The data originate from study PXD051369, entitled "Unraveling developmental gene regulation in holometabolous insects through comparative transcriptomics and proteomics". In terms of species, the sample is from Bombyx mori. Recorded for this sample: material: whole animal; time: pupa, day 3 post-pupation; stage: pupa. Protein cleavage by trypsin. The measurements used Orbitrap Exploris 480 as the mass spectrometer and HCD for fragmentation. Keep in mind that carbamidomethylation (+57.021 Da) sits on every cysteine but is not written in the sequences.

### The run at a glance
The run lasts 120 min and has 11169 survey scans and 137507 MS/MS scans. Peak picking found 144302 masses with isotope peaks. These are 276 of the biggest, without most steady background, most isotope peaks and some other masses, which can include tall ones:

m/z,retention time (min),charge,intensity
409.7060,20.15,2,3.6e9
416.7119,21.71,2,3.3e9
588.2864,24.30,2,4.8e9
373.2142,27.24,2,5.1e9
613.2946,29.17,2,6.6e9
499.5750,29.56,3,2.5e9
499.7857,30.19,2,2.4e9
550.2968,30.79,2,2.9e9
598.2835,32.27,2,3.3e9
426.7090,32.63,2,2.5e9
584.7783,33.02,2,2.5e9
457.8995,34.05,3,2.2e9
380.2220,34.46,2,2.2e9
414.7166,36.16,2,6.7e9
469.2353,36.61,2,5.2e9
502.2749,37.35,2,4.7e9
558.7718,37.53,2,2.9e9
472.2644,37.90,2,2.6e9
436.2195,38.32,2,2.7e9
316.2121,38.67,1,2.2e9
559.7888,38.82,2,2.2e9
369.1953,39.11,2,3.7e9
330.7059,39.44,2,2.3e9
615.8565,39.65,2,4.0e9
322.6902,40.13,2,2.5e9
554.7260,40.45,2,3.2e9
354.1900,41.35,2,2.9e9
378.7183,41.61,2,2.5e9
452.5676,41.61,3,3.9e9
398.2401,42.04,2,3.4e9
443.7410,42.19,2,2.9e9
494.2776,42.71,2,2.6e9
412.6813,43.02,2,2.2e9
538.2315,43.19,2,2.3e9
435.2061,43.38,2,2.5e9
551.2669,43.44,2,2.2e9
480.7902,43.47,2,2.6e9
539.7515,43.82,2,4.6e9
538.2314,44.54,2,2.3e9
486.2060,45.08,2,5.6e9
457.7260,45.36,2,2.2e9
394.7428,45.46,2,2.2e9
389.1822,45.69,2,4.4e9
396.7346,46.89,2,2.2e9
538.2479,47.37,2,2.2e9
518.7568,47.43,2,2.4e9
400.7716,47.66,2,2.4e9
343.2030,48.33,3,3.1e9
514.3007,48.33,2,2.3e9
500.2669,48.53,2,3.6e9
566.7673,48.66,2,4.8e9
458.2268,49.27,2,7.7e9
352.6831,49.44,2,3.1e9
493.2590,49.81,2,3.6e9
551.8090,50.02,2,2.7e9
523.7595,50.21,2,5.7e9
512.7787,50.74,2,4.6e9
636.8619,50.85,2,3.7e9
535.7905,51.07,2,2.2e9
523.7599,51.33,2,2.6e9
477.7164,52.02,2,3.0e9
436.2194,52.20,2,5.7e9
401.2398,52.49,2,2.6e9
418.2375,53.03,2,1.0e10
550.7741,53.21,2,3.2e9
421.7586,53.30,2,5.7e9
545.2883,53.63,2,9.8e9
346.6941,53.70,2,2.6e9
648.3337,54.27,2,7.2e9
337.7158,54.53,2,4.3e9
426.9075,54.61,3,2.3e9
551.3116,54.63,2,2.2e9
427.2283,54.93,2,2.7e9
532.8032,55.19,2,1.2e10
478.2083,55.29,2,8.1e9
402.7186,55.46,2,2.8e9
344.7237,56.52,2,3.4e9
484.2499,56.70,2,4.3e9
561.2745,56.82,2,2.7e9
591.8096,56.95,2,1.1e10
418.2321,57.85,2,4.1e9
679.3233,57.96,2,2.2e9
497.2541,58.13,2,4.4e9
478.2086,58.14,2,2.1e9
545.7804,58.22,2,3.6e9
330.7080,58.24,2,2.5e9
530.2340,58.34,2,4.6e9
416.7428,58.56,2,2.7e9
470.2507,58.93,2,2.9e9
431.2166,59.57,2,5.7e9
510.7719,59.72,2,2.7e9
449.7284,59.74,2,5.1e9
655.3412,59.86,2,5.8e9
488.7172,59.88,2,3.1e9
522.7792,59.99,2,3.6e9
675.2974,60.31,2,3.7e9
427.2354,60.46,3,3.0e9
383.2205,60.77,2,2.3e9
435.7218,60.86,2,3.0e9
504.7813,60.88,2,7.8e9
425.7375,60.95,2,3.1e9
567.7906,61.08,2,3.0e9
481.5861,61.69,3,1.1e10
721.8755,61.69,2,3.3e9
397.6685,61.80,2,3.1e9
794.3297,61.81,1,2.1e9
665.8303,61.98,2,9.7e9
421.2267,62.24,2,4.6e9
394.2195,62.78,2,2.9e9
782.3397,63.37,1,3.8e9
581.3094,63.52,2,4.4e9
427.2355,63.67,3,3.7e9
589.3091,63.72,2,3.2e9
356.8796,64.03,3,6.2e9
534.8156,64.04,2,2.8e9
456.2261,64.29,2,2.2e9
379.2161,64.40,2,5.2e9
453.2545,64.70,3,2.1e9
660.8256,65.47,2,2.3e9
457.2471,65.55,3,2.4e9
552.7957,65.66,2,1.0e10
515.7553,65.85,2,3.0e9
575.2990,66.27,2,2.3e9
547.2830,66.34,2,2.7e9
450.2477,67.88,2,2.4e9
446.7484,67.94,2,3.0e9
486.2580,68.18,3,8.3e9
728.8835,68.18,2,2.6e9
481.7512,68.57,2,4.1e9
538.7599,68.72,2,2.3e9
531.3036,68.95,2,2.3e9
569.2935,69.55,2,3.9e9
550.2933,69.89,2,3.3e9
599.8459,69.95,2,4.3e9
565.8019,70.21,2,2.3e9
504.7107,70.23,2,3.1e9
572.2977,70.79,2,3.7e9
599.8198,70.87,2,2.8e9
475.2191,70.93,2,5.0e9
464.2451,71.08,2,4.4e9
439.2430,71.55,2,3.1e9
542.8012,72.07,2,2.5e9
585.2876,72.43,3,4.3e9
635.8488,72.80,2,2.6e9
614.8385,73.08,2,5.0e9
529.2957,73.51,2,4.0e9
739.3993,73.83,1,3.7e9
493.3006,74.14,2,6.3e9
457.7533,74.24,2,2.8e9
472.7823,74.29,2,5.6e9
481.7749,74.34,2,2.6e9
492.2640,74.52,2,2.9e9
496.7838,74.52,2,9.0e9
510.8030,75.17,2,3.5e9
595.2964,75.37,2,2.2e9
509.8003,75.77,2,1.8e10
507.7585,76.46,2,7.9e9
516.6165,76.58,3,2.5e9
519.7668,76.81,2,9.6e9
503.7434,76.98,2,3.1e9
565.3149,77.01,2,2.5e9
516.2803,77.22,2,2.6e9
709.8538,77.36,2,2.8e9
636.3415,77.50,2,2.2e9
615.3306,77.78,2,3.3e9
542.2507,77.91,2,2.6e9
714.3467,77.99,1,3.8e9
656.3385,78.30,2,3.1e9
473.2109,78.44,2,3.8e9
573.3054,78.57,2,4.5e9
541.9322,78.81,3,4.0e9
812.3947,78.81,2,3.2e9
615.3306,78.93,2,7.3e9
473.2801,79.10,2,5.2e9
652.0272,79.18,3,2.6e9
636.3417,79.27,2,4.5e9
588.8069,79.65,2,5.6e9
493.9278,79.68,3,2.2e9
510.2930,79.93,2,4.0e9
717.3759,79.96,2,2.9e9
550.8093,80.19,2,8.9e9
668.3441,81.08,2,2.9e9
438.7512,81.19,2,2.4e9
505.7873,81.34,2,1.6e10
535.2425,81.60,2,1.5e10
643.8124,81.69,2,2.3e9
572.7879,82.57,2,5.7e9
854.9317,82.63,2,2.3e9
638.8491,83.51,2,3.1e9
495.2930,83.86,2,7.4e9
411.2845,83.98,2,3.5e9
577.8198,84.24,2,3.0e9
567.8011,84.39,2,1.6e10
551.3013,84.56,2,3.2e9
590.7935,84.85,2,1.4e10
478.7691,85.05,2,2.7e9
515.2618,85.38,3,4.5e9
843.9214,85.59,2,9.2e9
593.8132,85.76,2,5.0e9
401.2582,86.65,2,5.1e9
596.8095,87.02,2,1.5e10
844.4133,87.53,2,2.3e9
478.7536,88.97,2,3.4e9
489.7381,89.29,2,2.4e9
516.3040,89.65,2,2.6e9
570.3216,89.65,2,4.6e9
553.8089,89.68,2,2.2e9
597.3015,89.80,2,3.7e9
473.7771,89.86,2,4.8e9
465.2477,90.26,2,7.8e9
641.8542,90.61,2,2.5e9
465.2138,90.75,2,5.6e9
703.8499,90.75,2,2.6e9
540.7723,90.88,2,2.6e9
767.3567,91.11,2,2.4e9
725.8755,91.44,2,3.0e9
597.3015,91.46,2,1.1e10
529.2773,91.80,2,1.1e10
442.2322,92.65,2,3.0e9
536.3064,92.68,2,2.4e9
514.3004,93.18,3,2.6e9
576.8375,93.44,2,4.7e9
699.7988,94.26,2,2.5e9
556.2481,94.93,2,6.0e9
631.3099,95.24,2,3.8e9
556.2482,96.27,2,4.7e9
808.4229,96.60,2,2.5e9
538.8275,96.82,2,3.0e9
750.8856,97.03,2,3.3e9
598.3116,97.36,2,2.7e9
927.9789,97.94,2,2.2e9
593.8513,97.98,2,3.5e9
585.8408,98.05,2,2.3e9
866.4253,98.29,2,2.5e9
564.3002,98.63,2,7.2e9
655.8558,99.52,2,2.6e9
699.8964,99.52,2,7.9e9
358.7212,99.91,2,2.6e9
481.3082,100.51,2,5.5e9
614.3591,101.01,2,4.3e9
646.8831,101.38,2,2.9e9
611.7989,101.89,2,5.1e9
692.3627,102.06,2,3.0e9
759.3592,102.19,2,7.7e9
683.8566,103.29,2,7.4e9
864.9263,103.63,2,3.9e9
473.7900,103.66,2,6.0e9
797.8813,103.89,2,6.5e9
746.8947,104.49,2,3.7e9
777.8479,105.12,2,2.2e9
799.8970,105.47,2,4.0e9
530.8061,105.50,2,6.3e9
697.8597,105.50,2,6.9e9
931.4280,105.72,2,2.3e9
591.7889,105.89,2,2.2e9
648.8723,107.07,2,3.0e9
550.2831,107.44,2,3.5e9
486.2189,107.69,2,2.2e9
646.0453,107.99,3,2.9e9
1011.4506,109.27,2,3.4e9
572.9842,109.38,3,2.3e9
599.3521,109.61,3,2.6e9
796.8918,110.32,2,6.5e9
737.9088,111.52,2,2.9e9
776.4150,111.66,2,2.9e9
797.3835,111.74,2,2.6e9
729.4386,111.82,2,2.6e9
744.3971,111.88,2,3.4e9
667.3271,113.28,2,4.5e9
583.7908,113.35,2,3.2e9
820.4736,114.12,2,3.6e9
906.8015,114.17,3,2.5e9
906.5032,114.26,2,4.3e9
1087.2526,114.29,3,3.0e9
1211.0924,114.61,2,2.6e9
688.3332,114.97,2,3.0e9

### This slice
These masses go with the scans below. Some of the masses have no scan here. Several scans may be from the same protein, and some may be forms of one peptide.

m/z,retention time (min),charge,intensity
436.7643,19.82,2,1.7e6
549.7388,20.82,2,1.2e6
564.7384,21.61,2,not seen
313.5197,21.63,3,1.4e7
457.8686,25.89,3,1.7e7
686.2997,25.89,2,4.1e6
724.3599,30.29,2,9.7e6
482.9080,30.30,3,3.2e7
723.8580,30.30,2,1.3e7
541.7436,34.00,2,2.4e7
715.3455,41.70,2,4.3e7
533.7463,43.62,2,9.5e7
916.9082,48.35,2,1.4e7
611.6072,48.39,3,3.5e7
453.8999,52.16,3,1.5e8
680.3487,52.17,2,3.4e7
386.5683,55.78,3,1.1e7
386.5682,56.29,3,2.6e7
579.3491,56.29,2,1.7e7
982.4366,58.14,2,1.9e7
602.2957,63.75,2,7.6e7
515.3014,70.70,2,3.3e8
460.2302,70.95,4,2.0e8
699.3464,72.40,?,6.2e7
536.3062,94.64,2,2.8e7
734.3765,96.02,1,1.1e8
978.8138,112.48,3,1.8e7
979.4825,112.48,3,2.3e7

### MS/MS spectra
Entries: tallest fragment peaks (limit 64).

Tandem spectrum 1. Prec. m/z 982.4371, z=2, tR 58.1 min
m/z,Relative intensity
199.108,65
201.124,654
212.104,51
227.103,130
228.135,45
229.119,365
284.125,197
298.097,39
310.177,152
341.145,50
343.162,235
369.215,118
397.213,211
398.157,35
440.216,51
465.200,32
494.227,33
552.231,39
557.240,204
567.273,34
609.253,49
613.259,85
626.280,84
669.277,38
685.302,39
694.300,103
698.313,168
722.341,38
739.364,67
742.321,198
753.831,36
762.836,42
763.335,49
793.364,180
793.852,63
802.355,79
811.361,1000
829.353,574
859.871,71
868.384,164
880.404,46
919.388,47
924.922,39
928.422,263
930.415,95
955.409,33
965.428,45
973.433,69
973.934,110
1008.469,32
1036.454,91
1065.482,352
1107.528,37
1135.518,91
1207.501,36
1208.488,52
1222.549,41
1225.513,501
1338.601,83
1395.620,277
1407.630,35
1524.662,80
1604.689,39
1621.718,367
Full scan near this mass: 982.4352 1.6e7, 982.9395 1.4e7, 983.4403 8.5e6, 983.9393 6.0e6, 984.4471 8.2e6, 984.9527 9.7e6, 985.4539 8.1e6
Explained peaks:
internal PE-CO	199.108
a(2)	201.124
internal NP	212.104
internal PE	227.103
internal LN	228.135
b(2)	229.119
internal PEG	284.125
internal CH	298.097
y(2)	310.177
internal NPE	341.145
b(3)	343.162
y(3)	397.213
b(4)	440.216
b(5)-NH3	552.231
y(4)	557.240
b(6)-NH3	609.253
y(10)^2	613.259
b(6)	626.280
y(5)	685.302
internal PEGICH	694.300
y(12)^2	698.313
b(7)-NH3	722.341
b(7)	739.364
y(6)	742.321
y(13)-H2O^2	753.831
y(13)^2	762.836
y(13)^2 M+1	763.335
y(14)-H2O^2	802.355
y(14)^2	811.361
y(7)	829.353
y(15)-NH3^2	859.871
y(15)^2	868.384
y(16)^2	924.922
y(8)	928.422
p-H2O^2	973.433
p-NH3^2	973.934
b(9)	1036.454
y(9)	1065.482
a(10)	1107.528
b(10)	1135.518
y(10)-H2O	1207.501
y(10)-NH3	1208.488
b(11)	1222.549
y(10)	1225.513
y(11)	1338.601
y(12)	1395.620
b(13)	1407.630
y(13)	1524.662
y(14)-NH3	1604.689
y(14)	1621.718
Best hit: DLNPEGICHVSGQCSYK
Conf.: 0.99
Close rivals: none found
From: a variant or close relative of Saposin-like protein (E7E2K2)

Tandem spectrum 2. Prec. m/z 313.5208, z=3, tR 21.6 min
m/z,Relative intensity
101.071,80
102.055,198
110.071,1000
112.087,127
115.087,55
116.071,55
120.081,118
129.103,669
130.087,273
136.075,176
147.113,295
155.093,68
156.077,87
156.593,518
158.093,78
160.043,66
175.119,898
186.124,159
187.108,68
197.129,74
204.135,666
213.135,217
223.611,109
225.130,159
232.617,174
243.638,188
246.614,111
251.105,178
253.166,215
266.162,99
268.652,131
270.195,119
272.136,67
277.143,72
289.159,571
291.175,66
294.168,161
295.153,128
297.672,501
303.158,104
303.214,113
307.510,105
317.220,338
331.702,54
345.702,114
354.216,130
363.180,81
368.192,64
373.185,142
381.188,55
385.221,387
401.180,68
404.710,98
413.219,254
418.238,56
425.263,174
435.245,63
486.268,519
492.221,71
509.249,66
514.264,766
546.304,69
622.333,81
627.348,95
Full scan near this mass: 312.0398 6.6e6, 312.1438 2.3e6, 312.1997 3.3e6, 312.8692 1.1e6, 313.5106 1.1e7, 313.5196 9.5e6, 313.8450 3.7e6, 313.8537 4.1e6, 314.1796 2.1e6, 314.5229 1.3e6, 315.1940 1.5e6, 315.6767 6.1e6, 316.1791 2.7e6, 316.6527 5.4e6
Explained peaks:
imm Q	101.071
imm H	110.071
y(1)-H2O	129.103
y(1)-NH3	130.087
y(1)	147.113
y(2)-H2O	186.124
y(2)-NH3	187.108
y(2)	204.135
b(4)-NH3^2	246.614
b(2)	266.162
b(5)-NH3^2	303.158
y(3)	317.220
b(3)-H2O	363.180
b(3)	381.188
b(4)-NH3	492.221
b(4)	509.249
b(5)	622.333
Best hit: HKDQLLGK
Conf.: 0.99
Close rivals: none found
From: Saposin-like protein (E7E2K2)

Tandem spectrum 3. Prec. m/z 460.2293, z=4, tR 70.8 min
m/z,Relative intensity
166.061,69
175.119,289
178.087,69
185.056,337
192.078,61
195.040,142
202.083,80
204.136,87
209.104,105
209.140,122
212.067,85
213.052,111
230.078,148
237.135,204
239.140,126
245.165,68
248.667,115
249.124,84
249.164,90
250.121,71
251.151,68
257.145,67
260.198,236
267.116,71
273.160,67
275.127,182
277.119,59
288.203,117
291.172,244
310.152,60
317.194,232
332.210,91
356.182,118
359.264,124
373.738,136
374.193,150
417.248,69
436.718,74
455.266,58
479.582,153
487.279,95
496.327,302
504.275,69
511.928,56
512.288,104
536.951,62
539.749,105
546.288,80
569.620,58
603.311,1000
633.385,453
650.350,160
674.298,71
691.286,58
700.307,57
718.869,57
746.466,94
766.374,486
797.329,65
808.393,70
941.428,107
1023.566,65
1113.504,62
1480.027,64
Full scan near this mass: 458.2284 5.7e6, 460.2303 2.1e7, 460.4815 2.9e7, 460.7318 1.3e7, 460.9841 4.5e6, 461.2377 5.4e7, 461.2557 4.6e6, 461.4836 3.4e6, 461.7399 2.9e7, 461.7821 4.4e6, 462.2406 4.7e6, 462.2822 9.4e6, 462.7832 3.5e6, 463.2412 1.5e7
Explained peaks:
a(2)	202.083
b(2)-H2O	212.067
b(2)-NH3	213.052
b(2)	230.078
y(4)^2	248.667
y(2)	260.198
internal TAH	310.152
y(5)^2	317.194
y(3)	359.264
y(6)^2	373.738
internal HHV	374.193
y(7)^2	455.266
y(11)^3	479.582
internal IHHV	487.279
y(4)	496.327
y(8)^2	512.288
y(13)^3	536.951
y(5)	633.385
y(10)^2	650.350
y(11)^2	718.869
y(6)	746.466
b(7)-H2O	797.329
y(8)	1023.566
Best hit: DNTAHFENYIHHVLK
Conf.: 0.99
Close rivals: none found
From: Saposin-like protein (E7E2K2)

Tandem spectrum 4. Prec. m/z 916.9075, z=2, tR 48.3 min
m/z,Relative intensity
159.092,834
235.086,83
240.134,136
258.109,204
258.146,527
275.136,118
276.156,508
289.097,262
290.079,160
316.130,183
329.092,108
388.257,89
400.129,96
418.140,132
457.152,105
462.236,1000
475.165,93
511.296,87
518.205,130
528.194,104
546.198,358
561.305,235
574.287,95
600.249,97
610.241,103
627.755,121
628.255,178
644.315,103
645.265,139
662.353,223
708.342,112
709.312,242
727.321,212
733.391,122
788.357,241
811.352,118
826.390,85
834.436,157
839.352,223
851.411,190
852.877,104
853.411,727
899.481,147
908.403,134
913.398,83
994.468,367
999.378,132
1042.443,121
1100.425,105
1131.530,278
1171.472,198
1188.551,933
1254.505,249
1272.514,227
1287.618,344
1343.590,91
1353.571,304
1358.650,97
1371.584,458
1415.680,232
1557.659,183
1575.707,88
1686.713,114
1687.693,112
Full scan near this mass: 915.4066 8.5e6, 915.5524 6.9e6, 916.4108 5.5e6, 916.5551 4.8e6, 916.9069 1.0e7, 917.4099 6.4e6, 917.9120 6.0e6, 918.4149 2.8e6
Explained peaks:
imm W	159.092
b(3)	258.109
y(2)-H2O	258.146
y(2)	276.156
internal CGA	289.097
internal EC	290.079
internal WE	316.130
b(4)-H2O	400.129
b(4)	418.140
b(5)-H2O	457.152
y(3)	462.236
b(5)	475.165
a(6)	518.205
b(6)-H2O	528.194
b(6)	546.198
y(4)	561.305
b(13)-H2O^2	627.755
b(13)-H2O^2 M+1	628.255
y(11)^2	644.315
b(7)	645.265
y(5)	662.353
y(13)^2	708.342
y(6)	733.391
y(14)^2	788.357
a(9)	811.352
y(7)	834.436
b(9)	839.352
y(15)^2	852.877
p-NH3^2	908.403
y(8)	994.468
b(10)	999.378
b(11)	1100.425
y(9)	1131.530
b(12)	1171.472
y(10)	1188.551
b(13)-H2O	1254.505
b(13)	1272.514
y(11)	1287.618
a(14)	1343.590
b(14)-H2O	1353.571
y(12)	1358.650
b(14)	1371.584
y(13)	1415.680
b(15)	1557.659
y(14)	1575.707
b(16)	1686.713
Best hit: GAECGAVGHCTATVWEK
Conf.: 0.99
Close rivals: none found
From: Saposin-like protein (E7E2K2)

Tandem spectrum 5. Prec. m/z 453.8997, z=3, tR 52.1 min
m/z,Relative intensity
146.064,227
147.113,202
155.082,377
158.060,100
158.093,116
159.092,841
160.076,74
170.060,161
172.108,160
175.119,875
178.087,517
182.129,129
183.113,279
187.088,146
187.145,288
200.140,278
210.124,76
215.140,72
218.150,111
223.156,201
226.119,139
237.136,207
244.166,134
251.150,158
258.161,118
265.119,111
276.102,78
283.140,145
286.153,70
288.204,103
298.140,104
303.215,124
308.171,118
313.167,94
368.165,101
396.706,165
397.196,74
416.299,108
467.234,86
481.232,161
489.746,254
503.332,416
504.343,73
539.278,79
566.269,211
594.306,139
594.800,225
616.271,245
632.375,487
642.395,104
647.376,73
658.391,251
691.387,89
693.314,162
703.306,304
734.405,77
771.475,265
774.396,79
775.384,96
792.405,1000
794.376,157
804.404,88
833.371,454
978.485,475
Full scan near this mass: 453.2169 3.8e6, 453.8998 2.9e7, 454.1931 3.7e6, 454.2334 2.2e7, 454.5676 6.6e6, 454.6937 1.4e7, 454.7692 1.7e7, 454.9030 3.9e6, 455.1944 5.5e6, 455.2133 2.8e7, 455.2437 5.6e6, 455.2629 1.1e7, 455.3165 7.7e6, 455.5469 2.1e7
Explained peaks:
b(2)	155.082
y(1)-NH3	158.093
imm W	159.092
y(1)	175.119
y(3)-NH3^2	200.140
internal PQ	226.119
internal VW-CO	258.161
b(3)	283.140
internal VW	286.153
y(2)	303.215
y(6)^2	396.706
y(3)	416.299
y(7)-NH3^2	481.232
y(7)^2	489.746
y(4)	503.332
y(8)^2	539.278
y(9)-H2O^2	594.306
y(9)-NH3^2	594.800
y(5)	632.375
y(6)-H2O	774.396
y(6)-NH3	775.384
y(6)	792.405
y(7)	978.485
Best hit: GPQVWCESLKR
Conf.: 0.99
Close rivals: none found
From: Saposin-like protein (E7E2K2)

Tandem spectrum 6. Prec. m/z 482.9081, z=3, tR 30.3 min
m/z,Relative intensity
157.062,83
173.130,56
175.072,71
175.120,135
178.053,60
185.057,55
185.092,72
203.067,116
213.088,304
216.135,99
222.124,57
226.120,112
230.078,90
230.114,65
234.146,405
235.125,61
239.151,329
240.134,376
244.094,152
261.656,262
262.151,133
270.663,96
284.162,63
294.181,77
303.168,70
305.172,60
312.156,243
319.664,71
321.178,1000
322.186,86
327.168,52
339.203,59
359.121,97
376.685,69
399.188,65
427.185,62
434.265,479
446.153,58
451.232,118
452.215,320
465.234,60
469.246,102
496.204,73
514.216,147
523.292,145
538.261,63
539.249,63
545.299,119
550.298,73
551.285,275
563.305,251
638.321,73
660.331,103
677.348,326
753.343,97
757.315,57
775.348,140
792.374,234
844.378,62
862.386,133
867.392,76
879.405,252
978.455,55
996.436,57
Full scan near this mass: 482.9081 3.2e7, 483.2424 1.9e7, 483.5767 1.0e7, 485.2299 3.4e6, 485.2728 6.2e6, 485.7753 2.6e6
Explained peaks:
internal SS-H2O	157.062
internal SS	175.072
internal SD-H2O	185.057
internal PD-CO	185.092
internal SD	203.067
internal PD	213.088
y(2)-H2O	216.135
b(4)-H2O^2	226.120
internal DN	230.078
y(2)	234.146
b(4)^2	235.125
b(2)-H2O	239.151
b(2)-NH3	240.134
internal NE	244.094
y(3)-H2O	303.168
internal PDV	312.156
b(6)-NH3^2	319.664
y(3)	321.178
internal DNE	359.121
b(7)-H2O^2	376.685
internal PDVS	399.188
y(4)	434.265
internal SDNE	446.153
b(4)-H2O	451.232
b(4)-NH3	452.215
b(4)	469.246
internal PDVSD	514.216
y(5)-H2O	545.299
b(5)-H2O	550.298
b(5)-NH3	551.285
y(5)	563.305
b(6)-NH3	638.321
y(6)	677.348
b(7)-NH3	753.343
y(7)-NH3	775.348
y(7)	792.374
y(8)-NH3	862.386
b(8)-NH3	867.392
y(8)	879.405
b(9)-NH3	996.436
Best hit: QKPDVSDNEISSK
Conf.: 0.99
Close rivals: none found
From: Saposin-like protein (E7E2K2)

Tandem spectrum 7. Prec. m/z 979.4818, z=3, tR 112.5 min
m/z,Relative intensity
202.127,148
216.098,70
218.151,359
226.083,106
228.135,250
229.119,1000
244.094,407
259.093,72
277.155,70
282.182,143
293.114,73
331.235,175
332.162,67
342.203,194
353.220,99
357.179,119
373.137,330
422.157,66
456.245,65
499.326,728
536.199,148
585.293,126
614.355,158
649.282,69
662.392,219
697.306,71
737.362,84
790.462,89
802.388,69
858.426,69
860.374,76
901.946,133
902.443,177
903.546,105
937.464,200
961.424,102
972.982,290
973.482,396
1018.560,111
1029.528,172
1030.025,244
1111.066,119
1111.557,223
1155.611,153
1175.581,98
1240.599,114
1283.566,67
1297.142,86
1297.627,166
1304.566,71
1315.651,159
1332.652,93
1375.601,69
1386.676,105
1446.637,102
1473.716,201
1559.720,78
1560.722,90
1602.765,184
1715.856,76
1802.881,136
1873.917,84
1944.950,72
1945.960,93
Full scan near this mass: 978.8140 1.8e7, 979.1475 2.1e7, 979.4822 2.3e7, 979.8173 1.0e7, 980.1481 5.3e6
Explained peaks:
internal NE-CO	216.098
y(2)	218.151
internal NE-H2O	226.083
internal IN	228.135
b(2)	229.119
internal NE	244.094
internal EE	259.093
internal YL	277.155
internal PAI	282.182
internal EY	293.114
y(3)	331.235
internal YPA	332.162
b(3)	342.203
internal PAIA	353.220
internal INE	357.179
internal NEE	373.137
internal EEY	422.157
b(4)	456.245
y(5)	499.326
internal NEEY	536.199
b(5)	585.293
y(6)	662.392
b(6)-NH3	697.306
y(13)^2	737.362
y(15)^2	858.426
b(7)-NH3	860.374
y(16)^2	901.946
y(16)^2 M+1	902.443
y(8)	903.546
y(17)^2	937.464
y(18)^2	972.982
y(18)^2 M+1	973.482
y(9)	1018.560
y(19)^2	1029.528
y(19)^2 M+1	1030.025
y(20)^2	1111.066
y(10)	1155.611
y(21)^2	1175.581
y(11)-H2O	1297.627
y(11)	1315.651
y(12)	1386.676
y(13)	1473.716
y(14)	1602.765
y(15)	1715.856
y(16)	1802.881
y(17)	1873.917
y(18)	1944.950
y(18) M+1	1945.960
Best hit: DLINEEYLAASIESACHDIQYPAIAK selected as M+2
Conf.: 0.99
Close rivals: none found
From: Saposin-like protein (E7E2K2)

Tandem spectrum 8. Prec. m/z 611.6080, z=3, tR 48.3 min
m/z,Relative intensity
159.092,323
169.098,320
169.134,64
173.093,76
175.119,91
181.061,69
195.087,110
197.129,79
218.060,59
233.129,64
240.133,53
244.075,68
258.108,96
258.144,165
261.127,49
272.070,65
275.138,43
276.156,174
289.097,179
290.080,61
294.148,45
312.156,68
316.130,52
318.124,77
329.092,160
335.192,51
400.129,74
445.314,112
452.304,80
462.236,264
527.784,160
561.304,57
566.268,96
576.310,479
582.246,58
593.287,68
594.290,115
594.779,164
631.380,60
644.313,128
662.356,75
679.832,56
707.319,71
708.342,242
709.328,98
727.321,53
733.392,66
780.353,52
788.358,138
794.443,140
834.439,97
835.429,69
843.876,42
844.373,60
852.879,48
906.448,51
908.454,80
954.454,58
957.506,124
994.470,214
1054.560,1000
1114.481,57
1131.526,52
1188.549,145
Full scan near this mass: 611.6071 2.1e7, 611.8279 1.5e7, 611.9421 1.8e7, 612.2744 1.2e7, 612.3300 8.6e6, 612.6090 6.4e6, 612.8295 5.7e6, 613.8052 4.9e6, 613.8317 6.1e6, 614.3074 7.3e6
The same neutral mass as scan 4, at another charge and at about the same time. Shared peaks include scan 4's y(7), y(8), y(9), y(10), y(11)^2, y(13)^2, y(14)^2 and y(15)^2.
Explained peaks:
imm W	159.092
b(3)	258.108
y(2)-H2O	258.144
y(2)	276.156
internal CGA	289.097
b(4)-H2O	400.129
y(3)	462.236
y(4)	561.304
y(9)^2	566.268
y(10)^2	594.779
y(11)^2	644.313
y(5)	662.356
y(12)^2	679.832
y(13)^2	708.342
y(6)	733.392
y(14)^2	788.358
y(7)	834.439
y(15)-H2O^2	843.876
y(15)-NH3^2	844.373
y(15)^2	852.879
y(8)	994.470
y(9)	1131.526
y(10)	1188.549
Best hit: GAECGAVGHCTATVWEK
Conf.: 0.99
Close rivals: none found
From: Saposin-like protein (E7E2K2)
Probably mixed in: APPYYADLGKK (2+, m/z 611.83): b(2) 169.098, y(4) 445.314, y(6) 631.380, y(7) 794.443, y(8) 957.506, y(9) 1054.560

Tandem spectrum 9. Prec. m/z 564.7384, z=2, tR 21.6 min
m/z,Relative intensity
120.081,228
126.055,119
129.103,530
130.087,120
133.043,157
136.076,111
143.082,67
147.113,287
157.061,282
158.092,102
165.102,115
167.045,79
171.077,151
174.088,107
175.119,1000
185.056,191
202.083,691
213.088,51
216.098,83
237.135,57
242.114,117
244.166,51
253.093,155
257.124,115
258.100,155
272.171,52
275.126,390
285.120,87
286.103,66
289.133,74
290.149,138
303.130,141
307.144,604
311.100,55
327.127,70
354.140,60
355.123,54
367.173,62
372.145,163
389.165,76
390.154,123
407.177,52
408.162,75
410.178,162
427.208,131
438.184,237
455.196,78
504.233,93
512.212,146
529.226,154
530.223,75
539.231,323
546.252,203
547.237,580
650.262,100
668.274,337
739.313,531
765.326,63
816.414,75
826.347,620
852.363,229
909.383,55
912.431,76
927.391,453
Explained peaks:
y(1)-H2O	129.103
y(1)-NH3	130.087
imm C(cam)	133.043
y(1)	147.113
a(2)	174.088
b(2)-NH3	185.056
b(2)	202.083
internal NT	216.098
b(3)-H2O	285.120
b(3)-NH3	286.103
y(2)-H2O	289.133
b(3)	303.130
y(2)	307.144
internal TSAE	389.165
y(3)	438.184
y(8)-H2O^2	455.196
y(9)-H2O^2	512.212
y(4)	539.231
y(5)-H2O	650.262
y(5)	668.274
y(6)	739.313
y(7)	826.347
y(8)-H2O	909.383
y(8)	927.391
Best hit: SNTSAETMCK
Conf.: 0.99
Close rivals: none found
From: Saposin-like protein (E7E2K2)

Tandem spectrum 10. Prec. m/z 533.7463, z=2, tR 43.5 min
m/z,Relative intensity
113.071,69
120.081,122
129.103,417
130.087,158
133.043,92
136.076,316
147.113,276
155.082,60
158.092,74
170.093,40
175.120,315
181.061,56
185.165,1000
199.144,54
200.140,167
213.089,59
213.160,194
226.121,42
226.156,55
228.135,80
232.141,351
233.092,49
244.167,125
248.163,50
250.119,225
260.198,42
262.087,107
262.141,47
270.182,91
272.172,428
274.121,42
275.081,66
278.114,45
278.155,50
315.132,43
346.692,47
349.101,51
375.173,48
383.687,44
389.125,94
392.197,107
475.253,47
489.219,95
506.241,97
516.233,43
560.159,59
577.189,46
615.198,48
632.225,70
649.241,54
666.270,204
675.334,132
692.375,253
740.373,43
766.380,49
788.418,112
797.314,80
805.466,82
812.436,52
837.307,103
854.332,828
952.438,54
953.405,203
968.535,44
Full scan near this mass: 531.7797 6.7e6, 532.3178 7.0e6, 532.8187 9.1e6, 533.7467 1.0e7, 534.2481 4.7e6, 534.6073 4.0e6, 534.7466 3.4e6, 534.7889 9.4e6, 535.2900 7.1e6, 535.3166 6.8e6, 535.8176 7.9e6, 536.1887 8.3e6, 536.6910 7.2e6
Explained peaks:
y(1)-H2O	129.103
y(1)-NH3	130.087
imm C(cam)	133.043
y(1)	147.113
a(2)	185.165
b(2)	213.160
b(3)	270.182
internal CN	275.081
y(2)	278.155
internal GMC	349.101
y(3)-NH3	375.173
internal CNN	389.125
y(3)	392.197
y(4)-NH3	489.219
y(4)	506.241
y(5)-NH3	649.241
y(5)	666.270
y(6)	797.314
y(7)-NH3	837.307
y(7)	854.332
y(8)	953.405
Best hit: IVGMCNNMK
Conf.: 0.99
Close rivals: none found
From: Saposin-like protein (E7E2K2)

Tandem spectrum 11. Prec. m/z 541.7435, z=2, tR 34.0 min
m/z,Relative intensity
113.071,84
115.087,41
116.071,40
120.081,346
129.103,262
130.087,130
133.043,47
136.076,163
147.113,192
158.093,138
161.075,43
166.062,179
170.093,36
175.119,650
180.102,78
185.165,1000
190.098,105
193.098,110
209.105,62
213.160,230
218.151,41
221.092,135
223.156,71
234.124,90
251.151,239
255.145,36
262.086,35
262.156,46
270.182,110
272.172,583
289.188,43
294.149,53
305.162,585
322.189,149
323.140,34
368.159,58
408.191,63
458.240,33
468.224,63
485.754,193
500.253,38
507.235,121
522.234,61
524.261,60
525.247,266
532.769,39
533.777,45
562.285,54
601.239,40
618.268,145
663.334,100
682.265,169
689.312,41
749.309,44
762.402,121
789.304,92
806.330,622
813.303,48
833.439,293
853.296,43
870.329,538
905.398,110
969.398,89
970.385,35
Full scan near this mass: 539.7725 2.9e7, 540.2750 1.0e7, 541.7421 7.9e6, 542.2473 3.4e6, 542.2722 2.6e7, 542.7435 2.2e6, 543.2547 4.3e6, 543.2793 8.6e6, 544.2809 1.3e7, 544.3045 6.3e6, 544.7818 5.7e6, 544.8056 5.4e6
Relative to scan 10, the neutral mass is about 15.99 Da heavier. Recurring here: scan 10's b(2), b(3) and y(1). Shifted by that mass: that scan's y(2) to 294.149, y(3) to 408.191, y(4) to 522.234, y(5) to 682.265, y(6) to 813.303.
Explained peaks:
y(1)-H2O	129.103
y(1)-NH3	130.087
imm C(cam)	133.043
y(1)	147.113
a(2)	185.165
b(2)	213.160
b(3)	270.182
y(2)	294.149
y(3)	408.191
y(4)-CH4SO	458.240
y(4)	522.234
y(5)-CH4SO	618.268
y(5)	682.265
y(6)-CH4SO	749.309
y(7)-CH4SO	806.330
y(6)	813.303
y(7)-NH3	853.296
y(7)	870.329
y(8)-CH4SO	905.398
y(8)	969.398
Best hit: IVGMCNNM(ox)K
Conf.: 0.99
Close rivals: none found
From: Saposin-like protein (E7E2K2)

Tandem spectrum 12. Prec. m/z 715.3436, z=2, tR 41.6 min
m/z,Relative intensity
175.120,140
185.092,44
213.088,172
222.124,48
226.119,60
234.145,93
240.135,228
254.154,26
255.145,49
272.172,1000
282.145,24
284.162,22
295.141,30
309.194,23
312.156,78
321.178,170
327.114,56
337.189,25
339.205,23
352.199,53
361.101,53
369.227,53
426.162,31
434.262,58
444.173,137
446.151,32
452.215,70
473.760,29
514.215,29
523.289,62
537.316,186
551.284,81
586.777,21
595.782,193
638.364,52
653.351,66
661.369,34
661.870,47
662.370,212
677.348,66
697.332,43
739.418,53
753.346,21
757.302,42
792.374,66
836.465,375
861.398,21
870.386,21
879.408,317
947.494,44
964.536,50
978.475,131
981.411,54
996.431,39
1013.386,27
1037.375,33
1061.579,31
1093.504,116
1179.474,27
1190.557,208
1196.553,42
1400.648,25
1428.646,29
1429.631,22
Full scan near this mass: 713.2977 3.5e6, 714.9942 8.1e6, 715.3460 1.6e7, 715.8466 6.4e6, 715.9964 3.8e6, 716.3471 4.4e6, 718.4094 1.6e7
Compared with scan 6, the neutral mass is about 17.03 Da lighter. The peaks in common include scan 6's y(2), y(3), y(4), y(6), y(7) and y(8). Moved by the same mass: that scan's b(4) to 452.215.
Explained peaks:
b(2)-H2O	222.124
y(2)	234.145
b(2)	240.135
a(3)	309.194
internal PDV	312.156
y(3)	321.178
b(3)	337.189
y(4)	434.262
internal SDNE	446.151
b(4)	452.215
internal PDVSD	514.215
a(5)	523.289
b(5)	551.284
y(11)-H2O^2	586.777
y(11)^2	595.782
y(6)	677.348
b(7)	753.346
y(7)	792.374
y(8)-H2O	861.398
y(8)	879.408
y(9)	978.475
b(9)	996.431
y(10)	1093.504
y(11)	1190.557
b(11)	1196.553
Best hit: (pyro)-QKPDVSDNEISSK
Conf.: 0.99
Close rivals: none found
From: Saposin-like protein (E7E2K2)

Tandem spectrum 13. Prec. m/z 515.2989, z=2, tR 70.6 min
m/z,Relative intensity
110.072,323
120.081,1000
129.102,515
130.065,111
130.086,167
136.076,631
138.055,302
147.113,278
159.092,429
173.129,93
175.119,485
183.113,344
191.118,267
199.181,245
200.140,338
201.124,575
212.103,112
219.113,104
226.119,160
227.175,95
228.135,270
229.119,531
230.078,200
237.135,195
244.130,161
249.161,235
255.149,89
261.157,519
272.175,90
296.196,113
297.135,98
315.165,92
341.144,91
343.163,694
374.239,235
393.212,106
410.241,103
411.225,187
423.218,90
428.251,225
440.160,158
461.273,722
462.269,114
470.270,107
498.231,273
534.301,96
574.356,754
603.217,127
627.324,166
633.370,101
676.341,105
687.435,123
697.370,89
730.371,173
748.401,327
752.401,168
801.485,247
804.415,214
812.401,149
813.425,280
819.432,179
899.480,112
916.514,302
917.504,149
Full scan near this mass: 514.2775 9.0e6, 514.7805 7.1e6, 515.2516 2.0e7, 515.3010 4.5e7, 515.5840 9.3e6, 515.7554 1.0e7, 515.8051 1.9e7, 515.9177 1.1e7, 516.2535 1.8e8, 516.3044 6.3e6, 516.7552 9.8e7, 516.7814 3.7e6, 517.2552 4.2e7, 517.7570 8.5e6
Explained peaks:
y(1)-H2O	129.102
y(1)-NH3	130.086
y(1)	147.113
a(2)	201.124
b(2)	229.119
y(2)-NH3	244.130
y(2)	261.157
a(3)	315.165
b(3)	343.163
y(3)	374.239
internal NIIS	428.251
y(4)	461.273
y(5)	574.356
y(6)	687.435
y(7)	801.485
y(8)-NH3	899.480
y(8)	916.514
Best hit: LDNIISLNK
Conf.: 0.99
Close rivals: none found
From: Saposin-like protein (E7E2K2)

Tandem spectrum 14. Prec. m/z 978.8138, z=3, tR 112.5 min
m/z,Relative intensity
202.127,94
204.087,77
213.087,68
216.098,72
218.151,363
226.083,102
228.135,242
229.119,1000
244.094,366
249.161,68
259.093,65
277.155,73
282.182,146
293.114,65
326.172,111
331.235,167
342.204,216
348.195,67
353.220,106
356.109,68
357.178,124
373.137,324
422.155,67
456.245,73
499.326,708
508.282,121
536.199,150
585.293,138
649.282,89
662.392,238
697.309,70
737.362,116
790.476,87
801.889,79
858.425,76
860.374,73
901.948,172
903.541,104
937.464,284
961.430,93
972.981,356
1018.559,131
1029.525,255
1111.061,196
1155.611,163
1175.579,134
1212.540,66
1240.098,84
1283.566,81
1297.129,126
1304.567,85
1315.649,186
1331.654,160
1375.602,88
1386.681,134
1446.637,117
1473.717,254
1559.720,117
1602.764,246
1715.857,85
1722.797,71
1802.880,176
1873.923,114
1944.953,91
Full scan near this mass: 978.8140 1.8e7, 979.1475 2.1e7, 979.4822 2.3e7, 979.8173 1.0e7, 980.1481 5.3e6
Explained peaks:
internal NE-CO	216.098
y(2)	218.151
internal NE-H2O	226.083
internal IN	228.135
b(2)	229.119
internal NE	244.094
internal YL-CO	249.161
internal EE	259.093
internal YL	277.155
internal PAI	282.182
internal EY	293.114
y(3)	331.235
b(3)	342.204
internal YLA	348.195
internal PAIA	353.220
internal INE	357.178
internal NEE	373.137
internal EEY	422.155
b(4)	456.245
y(5)	499.326
internal NEEY	536.199
b(5)	585.293
y(6)	662.392
b(6)-NH3	697.309
y(13)^2	737.362
y(14)^2	801.889
y(15)^2	858.425
b(7)-NH3	860.374
y(16)^2	901.948
y(8)	903.541
y(17)^2	937.464
y(18)^2	972.981
y(9)	1018.559
y(19)^2	1029.525
y(20)^2	1111.061
y(10)	1155.611
y(21)^2	1175.579
y(22)^2	1240.098
y(23)^2	1297.129
y(11)	1315.649
y(12)	1386.681
y(13)	1473.717
y(14)	1602.764
y(15)	1715.857
y(16)	1802.880
y(17)	1873.923
y(18)	1944.953
Best hit: DLINEEYLAASIESACHDIQYPAIAK
Conf.: 0.99
Close rivals: none found
From: Saposin-like protein (E7E2K2)

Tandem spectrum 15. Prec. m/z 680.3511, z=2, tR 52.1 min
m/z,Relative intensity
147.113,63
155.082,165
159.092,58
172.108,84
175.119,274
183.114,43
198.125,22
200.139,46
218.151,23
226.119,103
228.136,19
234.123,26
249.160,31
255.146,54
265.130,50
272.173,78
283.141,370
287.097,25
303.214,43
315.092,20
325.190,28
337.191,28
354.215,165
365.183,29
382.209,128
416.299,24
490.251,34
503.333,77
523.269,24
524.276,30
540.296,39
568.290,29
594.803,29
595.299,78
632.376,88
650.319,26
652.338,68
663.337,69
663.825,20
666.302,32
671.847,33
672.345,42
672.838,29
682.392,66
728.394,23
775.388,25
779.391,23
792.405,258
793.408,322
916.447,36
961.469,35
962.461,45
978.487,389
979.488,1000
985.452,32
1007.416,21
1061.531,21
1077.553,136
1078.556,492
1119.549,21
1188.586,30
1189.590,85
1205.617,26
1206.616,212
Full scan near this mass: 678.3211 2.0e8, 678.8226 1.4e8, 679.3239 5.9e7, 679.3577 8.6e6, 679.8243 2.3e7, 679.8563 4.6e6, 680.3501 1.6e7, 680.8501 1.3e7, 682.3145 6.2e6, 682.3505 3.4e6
The same neutral mass as scan 5, in a different charge state and at about the same time. The peaks in common include scan 5's b(3), y(1), y(2), y(3), y(4), y(5), y(6) and y(7).
Explained peaks:
b(2)	155.082
imm W	159.092
y(1)	175.119
a(3)	255.146
b(3)-H2O	265.130
b(3)	283.141
y(2)	303.214
internal PQV	325.190
a(4)	354.215
b(4)-NH3	365.183
b(4)	382.209
y(3)	416.299
y(4)	503.333
a(5)	540.296
b(5)	568.290
y(5)	632.376
y(6)	792.405
y(7)	978.487
y(8)	1077.553
y(9)-NH3	1188.586
y(9)	1205.617
Best hit: GPQVWCESLKR
Conf.: 0.90
Close rivals: none found
From: Saposin-like protein (E7E2K2)

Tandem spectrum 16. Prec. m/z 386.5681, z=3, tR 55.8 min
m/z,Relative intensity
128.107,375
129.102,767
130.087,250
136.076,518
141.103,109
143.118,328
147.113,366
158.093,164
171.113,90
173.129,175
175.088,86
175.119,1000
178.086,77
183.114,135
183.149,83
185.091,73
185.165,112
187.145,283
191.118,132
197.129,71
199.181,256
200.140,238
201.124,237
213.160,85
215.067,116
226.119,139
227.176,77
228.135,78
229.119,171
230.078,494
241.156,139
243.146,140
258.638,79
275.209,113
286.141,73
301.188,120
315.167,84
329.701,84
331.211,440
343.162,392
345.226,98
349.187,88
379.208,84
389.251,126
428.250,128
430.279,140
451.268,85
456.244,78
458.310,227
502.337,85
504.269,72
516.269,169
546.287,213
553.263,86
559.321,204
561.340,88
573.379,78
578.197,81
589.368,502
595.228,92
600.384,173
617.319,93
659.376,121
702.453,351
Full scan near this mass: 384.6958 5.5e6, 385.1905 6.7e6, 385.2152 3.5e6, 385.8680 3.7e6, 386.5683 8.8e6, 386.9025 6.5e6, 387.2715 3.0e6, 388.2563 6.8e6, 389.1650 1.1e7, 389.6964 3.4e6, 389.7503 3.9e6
Against scan 13, the neutral mass is about 128.10 Da heavier. Shared peaks include scan 13's b(2), b(3) and y(1). Shifted by that mass: scan 13's y(2) to 389.251 (y(3) here), y(3) to 502.337 (y(4) here), y(4) to 589.368 (y(5) here), y(5) to 702.453 (y(6) here).
Explained peaks:
y(1)-H2O	129.102
y(1)-NH3	130.087
y(1)	147.113
a(2)	201.124
b(2)	229.119
y(2)	275.209
a(3)	315.167
b(3)	343.162
y(3)	389.251
a(4)	428.250
b(4)	456.244
y(4)	502.337
y(5)	589.368
y(6)	702.453
Best hit: LDNIISLNKK
Conf.: 0.99
Close rivals: none found
From: Saposin-like protein (E7E2K2)

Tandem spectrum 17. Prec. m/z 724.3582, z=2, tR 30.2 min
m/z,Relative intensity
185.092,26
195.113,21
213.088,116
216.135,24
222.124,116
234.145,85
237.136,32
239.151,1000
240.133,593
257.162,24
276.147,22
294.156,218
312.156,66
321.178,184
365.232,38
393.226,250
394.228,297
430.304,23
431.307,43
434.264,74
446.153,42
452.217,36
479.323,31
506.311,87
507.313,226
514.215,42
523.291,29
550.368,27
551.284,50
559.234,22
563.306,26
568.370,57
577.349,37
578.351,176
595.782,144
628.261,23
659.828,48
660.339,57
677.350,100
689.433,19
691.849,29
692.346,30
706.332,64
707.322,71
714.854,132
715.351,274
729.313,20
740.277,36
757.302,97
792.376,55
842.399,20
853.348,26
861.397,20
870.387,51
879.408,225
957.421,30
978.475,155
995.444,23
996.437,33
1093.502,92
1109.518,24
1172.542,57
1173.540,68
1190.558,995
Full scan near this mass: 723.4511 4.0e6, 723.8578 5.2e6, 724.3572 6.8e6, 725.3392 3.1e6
Explained peaks:
internal PD-CO	185.092
internal PD	213.088
y(2)-H2O	216.135
y(2)	234.145
b(2)-H2O	239.151
b(2)-NH3	240.133
b(2)	257.162
internal PDV	312.156
y(3)	321.178
y(4)	434.264
internal SDNE	446.153
b(4)-NH3	452.217
internal PDVSD	514.215
b(5)-NH3	551.284
y(5)	563.306
y(11)^2	595.782
internal PDVSDN	628.261
y(12)^2	659.828
y(6)	677.350
p-H2O^2	714.854
p-NH3^2	715.351
y(7)	792.376
y(8)-H2O	861.397
y(8)	879.408
y(9)	978.475
b(9)-H2O	995.444
b(9)-NH3	996.437
y(10)	1093.502
b(10)-NH3	1109.518
y(11)-H2O	1172.542
y(11)-NH3	1173.540
y(11)	1190.558
Best hit: QKPDVSDNEISSK selected as M+1
Conf.: 0.99
Close rivals: none found
From: Saposin-like protein (E7E2K2)

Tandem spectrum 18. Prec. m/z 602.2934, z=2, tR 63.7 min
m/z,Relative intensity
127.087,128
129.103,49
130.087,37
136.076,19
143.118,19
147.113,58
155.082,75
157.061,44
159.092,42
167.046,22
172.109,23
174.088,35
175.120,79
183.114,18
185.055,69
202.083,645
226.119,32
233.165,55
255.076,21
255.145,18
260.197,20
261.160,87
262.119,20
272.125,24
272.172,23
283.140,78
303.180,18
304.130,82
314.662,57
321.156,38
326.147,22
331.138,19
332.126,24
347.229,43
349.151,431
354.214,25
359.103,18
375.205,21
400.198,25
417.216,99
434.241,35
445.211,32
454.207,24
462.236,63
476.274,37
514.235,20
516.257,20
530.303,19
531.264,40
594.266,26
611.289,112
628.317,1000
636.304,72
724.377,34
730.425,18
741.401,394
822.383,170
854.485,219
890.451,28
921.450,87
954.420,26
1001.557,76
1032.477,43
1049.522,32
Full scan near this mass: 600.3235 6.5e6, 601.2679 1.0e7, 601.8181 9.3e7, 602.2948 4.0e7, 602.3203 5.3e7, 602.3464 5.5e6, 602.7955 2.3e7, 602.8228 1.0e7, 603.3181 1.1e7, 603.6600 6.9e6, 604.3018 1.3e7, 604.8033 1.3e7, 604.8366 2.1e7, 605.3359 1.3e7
Compared with scan 5, this peptide measures about 156.11 Da lighter. The peaks in common include scan 5's b(2) and b(3). Moved by the same mass: scan 5's y(2) to 147.113 (y(1) here), y(3) to 260.197 (y(2) here), y(4) to 347.229 (y(3) here), y(5) to 476.274 (y(4) here), y(6) to 636.304 (y(5) here).
Explained peaks:
a(2)	127.087
y(1)-H2O	129.103
y(1)-NH3	130.087
y(1)	147.113
b(2)	155.082
imm W	159.092
a(3)	255.145
y(2)	260.197
b(3)	283.140
y(3)	347.229
y(4)	476.274
y(8)-H2O^2	516.257
y(5)	636.304
y(6)	822.383
y(7)	921.450
y(8)-NH3	1032.477
y(8)	1049.522
Best hit: GPQVWCESLK
Conf.: 0.99
Close rivals: none found
From: Saposin-like protein (E7E2K2)

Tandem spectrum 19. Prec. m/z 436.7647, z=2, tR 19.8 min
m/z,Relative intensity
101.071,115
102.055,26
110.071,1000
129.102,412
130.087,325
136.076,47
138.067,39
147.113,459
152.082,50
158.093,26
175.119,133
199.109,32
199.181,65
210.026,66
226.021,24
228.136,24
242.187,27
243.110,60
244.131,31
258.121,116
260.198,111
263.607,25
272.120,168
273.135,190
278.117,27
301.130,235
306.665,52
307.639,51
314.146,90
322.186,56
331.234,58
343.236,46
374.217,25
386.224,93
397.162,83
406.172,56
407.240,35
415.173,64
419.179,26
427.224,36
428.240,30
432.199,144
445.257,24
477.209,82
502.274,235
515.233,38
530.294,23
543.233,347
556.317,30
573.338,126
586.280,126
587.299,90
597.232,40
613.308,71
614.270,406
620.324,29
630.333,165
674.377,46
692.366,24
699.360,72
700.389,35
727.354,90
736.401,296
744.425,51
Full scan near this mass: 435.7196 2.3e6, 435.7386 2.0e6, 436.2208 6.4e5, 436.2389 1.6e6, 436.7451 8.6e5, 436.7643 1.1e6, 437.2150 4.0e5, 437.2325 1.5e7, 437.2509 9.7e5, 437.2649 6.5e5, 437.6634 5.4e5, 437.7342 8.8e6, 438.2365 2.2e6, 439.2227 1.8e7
Explained peaks:
y(1)-H2O	129.102
y(1)-NH3	130.087
y(1)	147.113
b(2)-NH3	199.109
y(3)	343.236
b(5)	530.294
y(7)	744.425
Best hit: KSTNVPVK
Conf.: 0.25
Close rivals: none found
From: Saposin-like protein (E7E2K2), if the peptide is right
Probably mixed in: HYNQALK (2+, m/z 437.23): y(2) 260.198, b(2) 301.130, y(3) 331.234, b(3) 415.173, b(4) 543.233, y(5) 573.338, b(5) 614.270, b(6) 727.354, y(6) 736.401

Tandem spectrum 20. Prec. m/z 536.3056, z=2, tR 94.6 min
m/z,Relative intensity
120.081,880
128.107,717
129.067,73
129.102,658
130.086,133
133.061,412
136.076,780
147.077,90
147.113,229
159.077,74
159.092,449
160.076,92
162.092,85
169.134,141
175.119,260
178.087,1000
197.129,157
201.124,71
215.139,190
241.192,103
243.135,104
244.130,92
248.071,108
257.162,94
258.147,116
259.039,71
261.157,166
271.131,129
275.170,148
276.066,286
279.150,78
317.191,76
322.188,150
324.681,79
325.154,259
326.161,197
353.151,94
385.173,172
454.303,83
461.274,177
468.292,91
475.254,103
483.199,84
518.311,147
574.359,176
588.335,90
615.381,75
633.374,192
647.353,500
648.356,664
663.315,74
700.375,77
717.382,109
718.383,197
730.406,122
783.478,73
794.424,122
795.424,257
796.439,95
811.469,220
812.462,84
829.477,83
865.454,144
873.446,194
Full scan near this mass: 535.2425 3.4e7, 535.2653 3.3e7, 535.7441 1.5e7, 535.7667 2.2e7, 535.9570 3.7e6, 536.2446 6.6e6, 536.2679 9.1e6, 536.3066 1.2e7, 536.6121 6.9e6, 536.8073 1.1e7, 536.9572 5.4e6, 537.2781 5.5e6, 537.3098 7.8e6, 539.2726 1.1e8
Relative to scan 13, this peptide measures about 42.01 Da heavier. Recurring here: scan 13's y(1), y(2), y(4) and y(5). Shifted by that mass: scan 13's b(2) to 271.131, b(3) to 385.173.
Explained peaks:
a(1)	128.107
y(1)-H2O	129.102
y(1)-NH3	130.086
y(1)	147.113
a(2)	243.135
y(2)-NH3	244.130
y(2)	261.157
b(2)	271.131
b(3)	385.173
y(4)	461.274
y(5)	574.359
y(7)-H2O	783.478
Best hit: (ac)-LDNIISLNK
Conf.: 0.70
Close rivals: none found
From: Saposin-like protein (E7E2K2), if the peptide is right

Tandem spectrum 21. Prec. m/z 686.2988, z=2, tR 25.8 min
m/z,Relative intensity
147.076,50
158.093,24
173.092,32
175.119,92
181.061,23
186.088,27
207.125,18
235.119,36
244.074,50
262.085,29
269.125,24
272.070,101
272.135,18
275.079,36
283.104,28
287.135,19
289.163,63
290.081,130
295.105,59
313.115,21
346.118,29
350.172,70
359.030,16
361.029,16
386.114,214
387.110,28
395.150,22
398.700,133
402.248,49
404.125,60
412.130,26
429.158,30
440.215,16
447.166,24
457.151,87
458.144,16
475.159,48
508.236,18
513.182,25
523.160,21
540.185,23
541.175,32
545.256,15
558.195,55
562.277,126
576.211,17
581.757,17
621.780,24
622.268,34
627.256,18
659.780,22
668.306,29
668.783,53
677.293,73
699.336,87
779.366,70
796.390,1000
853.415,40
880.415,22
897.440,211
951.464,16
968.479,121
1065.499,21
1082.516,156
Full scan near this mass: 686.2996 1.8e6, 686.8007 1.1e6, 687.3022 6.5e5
Explained peaks:
y(1)-NH3	158.093
internal AT	173.092
y(1)	175.119
internal NA	186.088
internal PH-CO	207.125
internal PH	235.119
a(2)	262.085
internal NAT-H2O	269.125
b(2)-H2O	272.070
y(2)-NH3	272.135
internal NAT	287.135
y(2)	289.163
b(2)	290.081
internal CNA	346.118
y(5)^2	350.172
b(3)-H2O	386.114
internal PHC	395.150
y(6)^2	398.700
y(3)	402.248
b(3)	404.125
y(7)-H2O^2	440.215
a(4)	447.166
b(4)-H2O	457.151
b(4)	475.159
internal PHCI	508.236
y(4)-NH3	545.256
b(5)-H2O	558.195
y(4)	562.277
b(5)	576.211
y(10)^2	621.780
p-H2O^2	677.293
y(5)	699.336
y(6)-NH3	779.366
y(6)	796.390
y(7)-NH3	880.415
y(7)	897.440
y(8)	968.479
y(9)-NH3	1065.499
y(9)	1082.516
Best hit: ECNATPHCINR
Conf.: 0.99
Close rivals: none found
From: Saposin-like protein (E7E2K2)

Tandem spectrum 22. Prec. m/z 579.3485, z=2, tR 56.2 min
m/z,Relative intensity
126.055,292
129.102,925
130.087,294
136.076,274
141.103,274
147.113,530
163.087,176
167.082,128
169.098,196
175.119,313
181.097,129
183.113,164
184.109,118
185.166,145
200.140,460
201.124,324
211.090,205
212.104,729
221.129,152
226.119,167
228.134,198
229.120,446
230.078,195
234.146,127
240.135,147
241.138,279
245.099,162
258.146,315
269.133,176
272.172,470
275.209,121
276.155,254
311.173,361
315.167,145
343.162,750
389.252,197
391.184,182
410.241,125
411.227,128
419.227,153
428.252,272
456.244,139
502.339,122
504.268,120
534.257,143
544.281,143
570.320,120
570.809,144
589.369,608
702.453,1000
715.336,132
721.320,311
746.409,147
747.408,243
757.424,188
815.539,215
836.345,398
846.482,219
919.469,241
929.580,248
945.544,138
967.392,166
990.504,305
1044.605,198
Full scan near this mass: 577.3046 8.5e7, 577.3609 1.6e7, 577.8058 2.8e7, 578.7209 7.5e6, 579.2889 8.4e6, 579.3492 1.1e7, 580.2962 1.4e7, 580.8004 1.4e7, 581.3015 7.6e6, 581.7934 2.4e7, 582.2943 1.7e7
The same neutral mass as scan 16, at another charge and at about the same time. Shared peaks include that scan's b(3), b(4), y(1), y(2), y(3), y(4), y(5) and y(6).
Explained peaks:
y(1)-H2O	129.102
y(1)-NH3	130.087
y(1)	147.113
a(2)	201.124
b(2)	229.120
y(2)	275.209
a(3)	315.167
b(3)	343.162
y(3)	389.252
a(4)	428.252
b(4)	456.244
y(4)	502.339
y(5)	589.369
y(6)	702.453
y(7)	815.539
y(8)	929.580
y(9)	1044.605
Best hit: LDNIISLNKK
Conf.: 0.99
Close rivals: none found
From: Saposin-like protein (E7E2K2)

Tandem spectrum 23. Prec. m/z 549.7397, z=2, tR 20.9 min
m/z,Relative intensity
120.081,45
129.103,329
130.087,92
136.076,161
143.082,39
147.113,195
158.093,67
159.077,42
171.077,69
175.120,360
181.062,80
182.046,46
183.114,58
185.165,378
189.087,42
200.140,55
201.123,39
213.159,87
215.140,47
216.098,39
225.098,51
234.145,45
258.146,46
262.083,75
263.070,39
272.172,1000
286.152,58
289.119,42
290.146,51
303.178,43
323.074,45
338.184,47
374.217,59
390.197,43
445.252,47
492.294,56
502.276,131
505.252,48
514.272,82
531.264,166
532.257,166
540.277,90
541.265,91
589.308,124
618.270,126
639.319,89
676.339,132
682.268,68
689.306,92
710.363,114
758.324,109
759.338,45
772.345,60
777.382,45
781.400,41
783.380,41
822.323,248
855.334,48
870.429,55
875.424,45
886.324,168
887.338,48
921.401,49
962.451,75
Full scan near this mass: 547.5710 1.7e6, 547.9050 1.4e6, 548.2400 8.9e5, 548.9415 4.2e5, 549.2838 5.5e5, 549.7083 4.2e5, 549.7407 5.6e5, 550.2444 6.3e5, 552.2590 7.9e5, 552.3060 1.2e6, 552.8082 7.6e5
Against scan 11, the neutral mass is about 15.99 Da heavier. Shared peaks include that scan's b(2), y(1) and y(5). Moved by the same mass: scan 11's y(7) to 886.324.
Explained peaks:
y(1)-H2O	129.103
y(1)-NH3	130.087
y(1)	147.113
a(2)	185.165
b(2)	213.159
y(5)-CH4SO	618.270
y(5)	682.268
y(7)-CH4SO	822.323
y(7)	886.324
Best hit: IVGM(ox)CNNM(ox)K
Conf.: 0.90
Close rivals: none found
From: Saposin-like protein (E7E2K2)

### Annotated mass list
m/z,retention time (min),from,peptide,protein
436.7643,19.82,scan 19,KSTNVPVK (only a guess),"Saposin-like protein (E7E2K2), if the peptide is right"
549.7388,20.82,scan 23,IVGM(ox)CNNM(ox)K,Saposin-like protein (E7E2K2)
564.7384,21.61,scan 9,SNTSAETMCK,Saposin-like protein (E7E2K2)
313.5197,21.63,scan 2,HKDQLLGK,Saposin-like protein (E7E2K2)
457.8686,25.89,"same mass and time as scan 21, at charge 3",ECNATPHCINR,Saposin-like protein (E7E2K2)
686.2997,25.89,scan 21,ECNATPHCINR,Saposin-like protein (E7E2K2)
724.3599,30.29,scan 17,QKPDVSDNEISSK selected as M+1,Saposin-like protein (E7E2K2)
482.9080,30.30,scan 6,QKPDVSDNEISSK,Saposin-like protein (E7E2K2)
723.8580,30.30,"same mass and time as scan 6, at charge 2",QKPDVSDNEISSK,Saposin-like protein (E7E2K2)
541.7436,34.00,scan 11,IVGMCNNM(ox)K,Saposin-like protein (E7E2K2)
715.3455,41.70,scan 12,(pyro)-QKPDVSDNEISSK,Saposin-like protein (E7E2K2)
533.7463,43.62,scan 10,IVGMCNNMK,Saposin-like protein (E7E2K2)
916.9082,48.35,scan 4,GAECGAVGHCTATVWEK,Saposin-like protein (E7E2K2)
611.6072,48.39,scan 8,GAECGAVGHCTATVWEK,Saposin-like protein (E7E2K2)
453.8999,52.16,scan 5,GPQVWCESLKR,Saposin-like protein (E7E2K2)
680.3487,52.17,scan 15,GPQVWCESLKR,Saposin-like protein (E7E2K2)
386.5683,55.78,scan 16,LDNIISLNKK,Saposin-like protein (E7E2K2)
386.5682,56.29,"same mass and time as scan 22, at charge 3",LDNIISLNKK,Saposin-like protein (E7E2K2)
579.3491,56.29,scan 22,LDNIISLNKK,Saposin-like protein (E7E2K2)
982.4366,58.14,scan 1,DLNPEGICHVSGQCSYK,a variant or close relative of Saposin-like protein (E7E2K2)
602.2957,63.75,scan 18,GPQVWCESLK,Saposin-like protein (E7E2K2)
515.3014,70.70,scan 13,LDNIISLNK,Saposin-like protein (E7E2K2)
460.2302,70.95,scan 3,DNTAHFENYIHHVLK,Saposin-like protein (E7E2K2)
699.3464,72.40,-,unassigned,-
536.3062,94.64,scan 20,(ac)-LDNIISLNK (uncertain),"Saposin-like protein (E7E2K2), if the peptide is right"
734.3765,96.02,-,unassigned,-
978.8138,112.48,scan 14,DLINEEYLAASIESACHDIQYPAIAK,Saposin-like protein (E7E2K2)
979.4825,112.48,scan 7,DLINEEYLAASIESACHDIQYPAIAK selected as M+2,Saposin-like protein (E7E2K2)

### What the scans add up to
- Scans 1, 2, 3, 4, 5, 6, 7, 8, 9, 10, 11, 12, 13, 14, 15, 16, 17, 18, 21, 22 and 23: 13 peptides of Saposin-like protein (E7E2K2) or of its close relatives. Scans 19 and 20 may belong here too.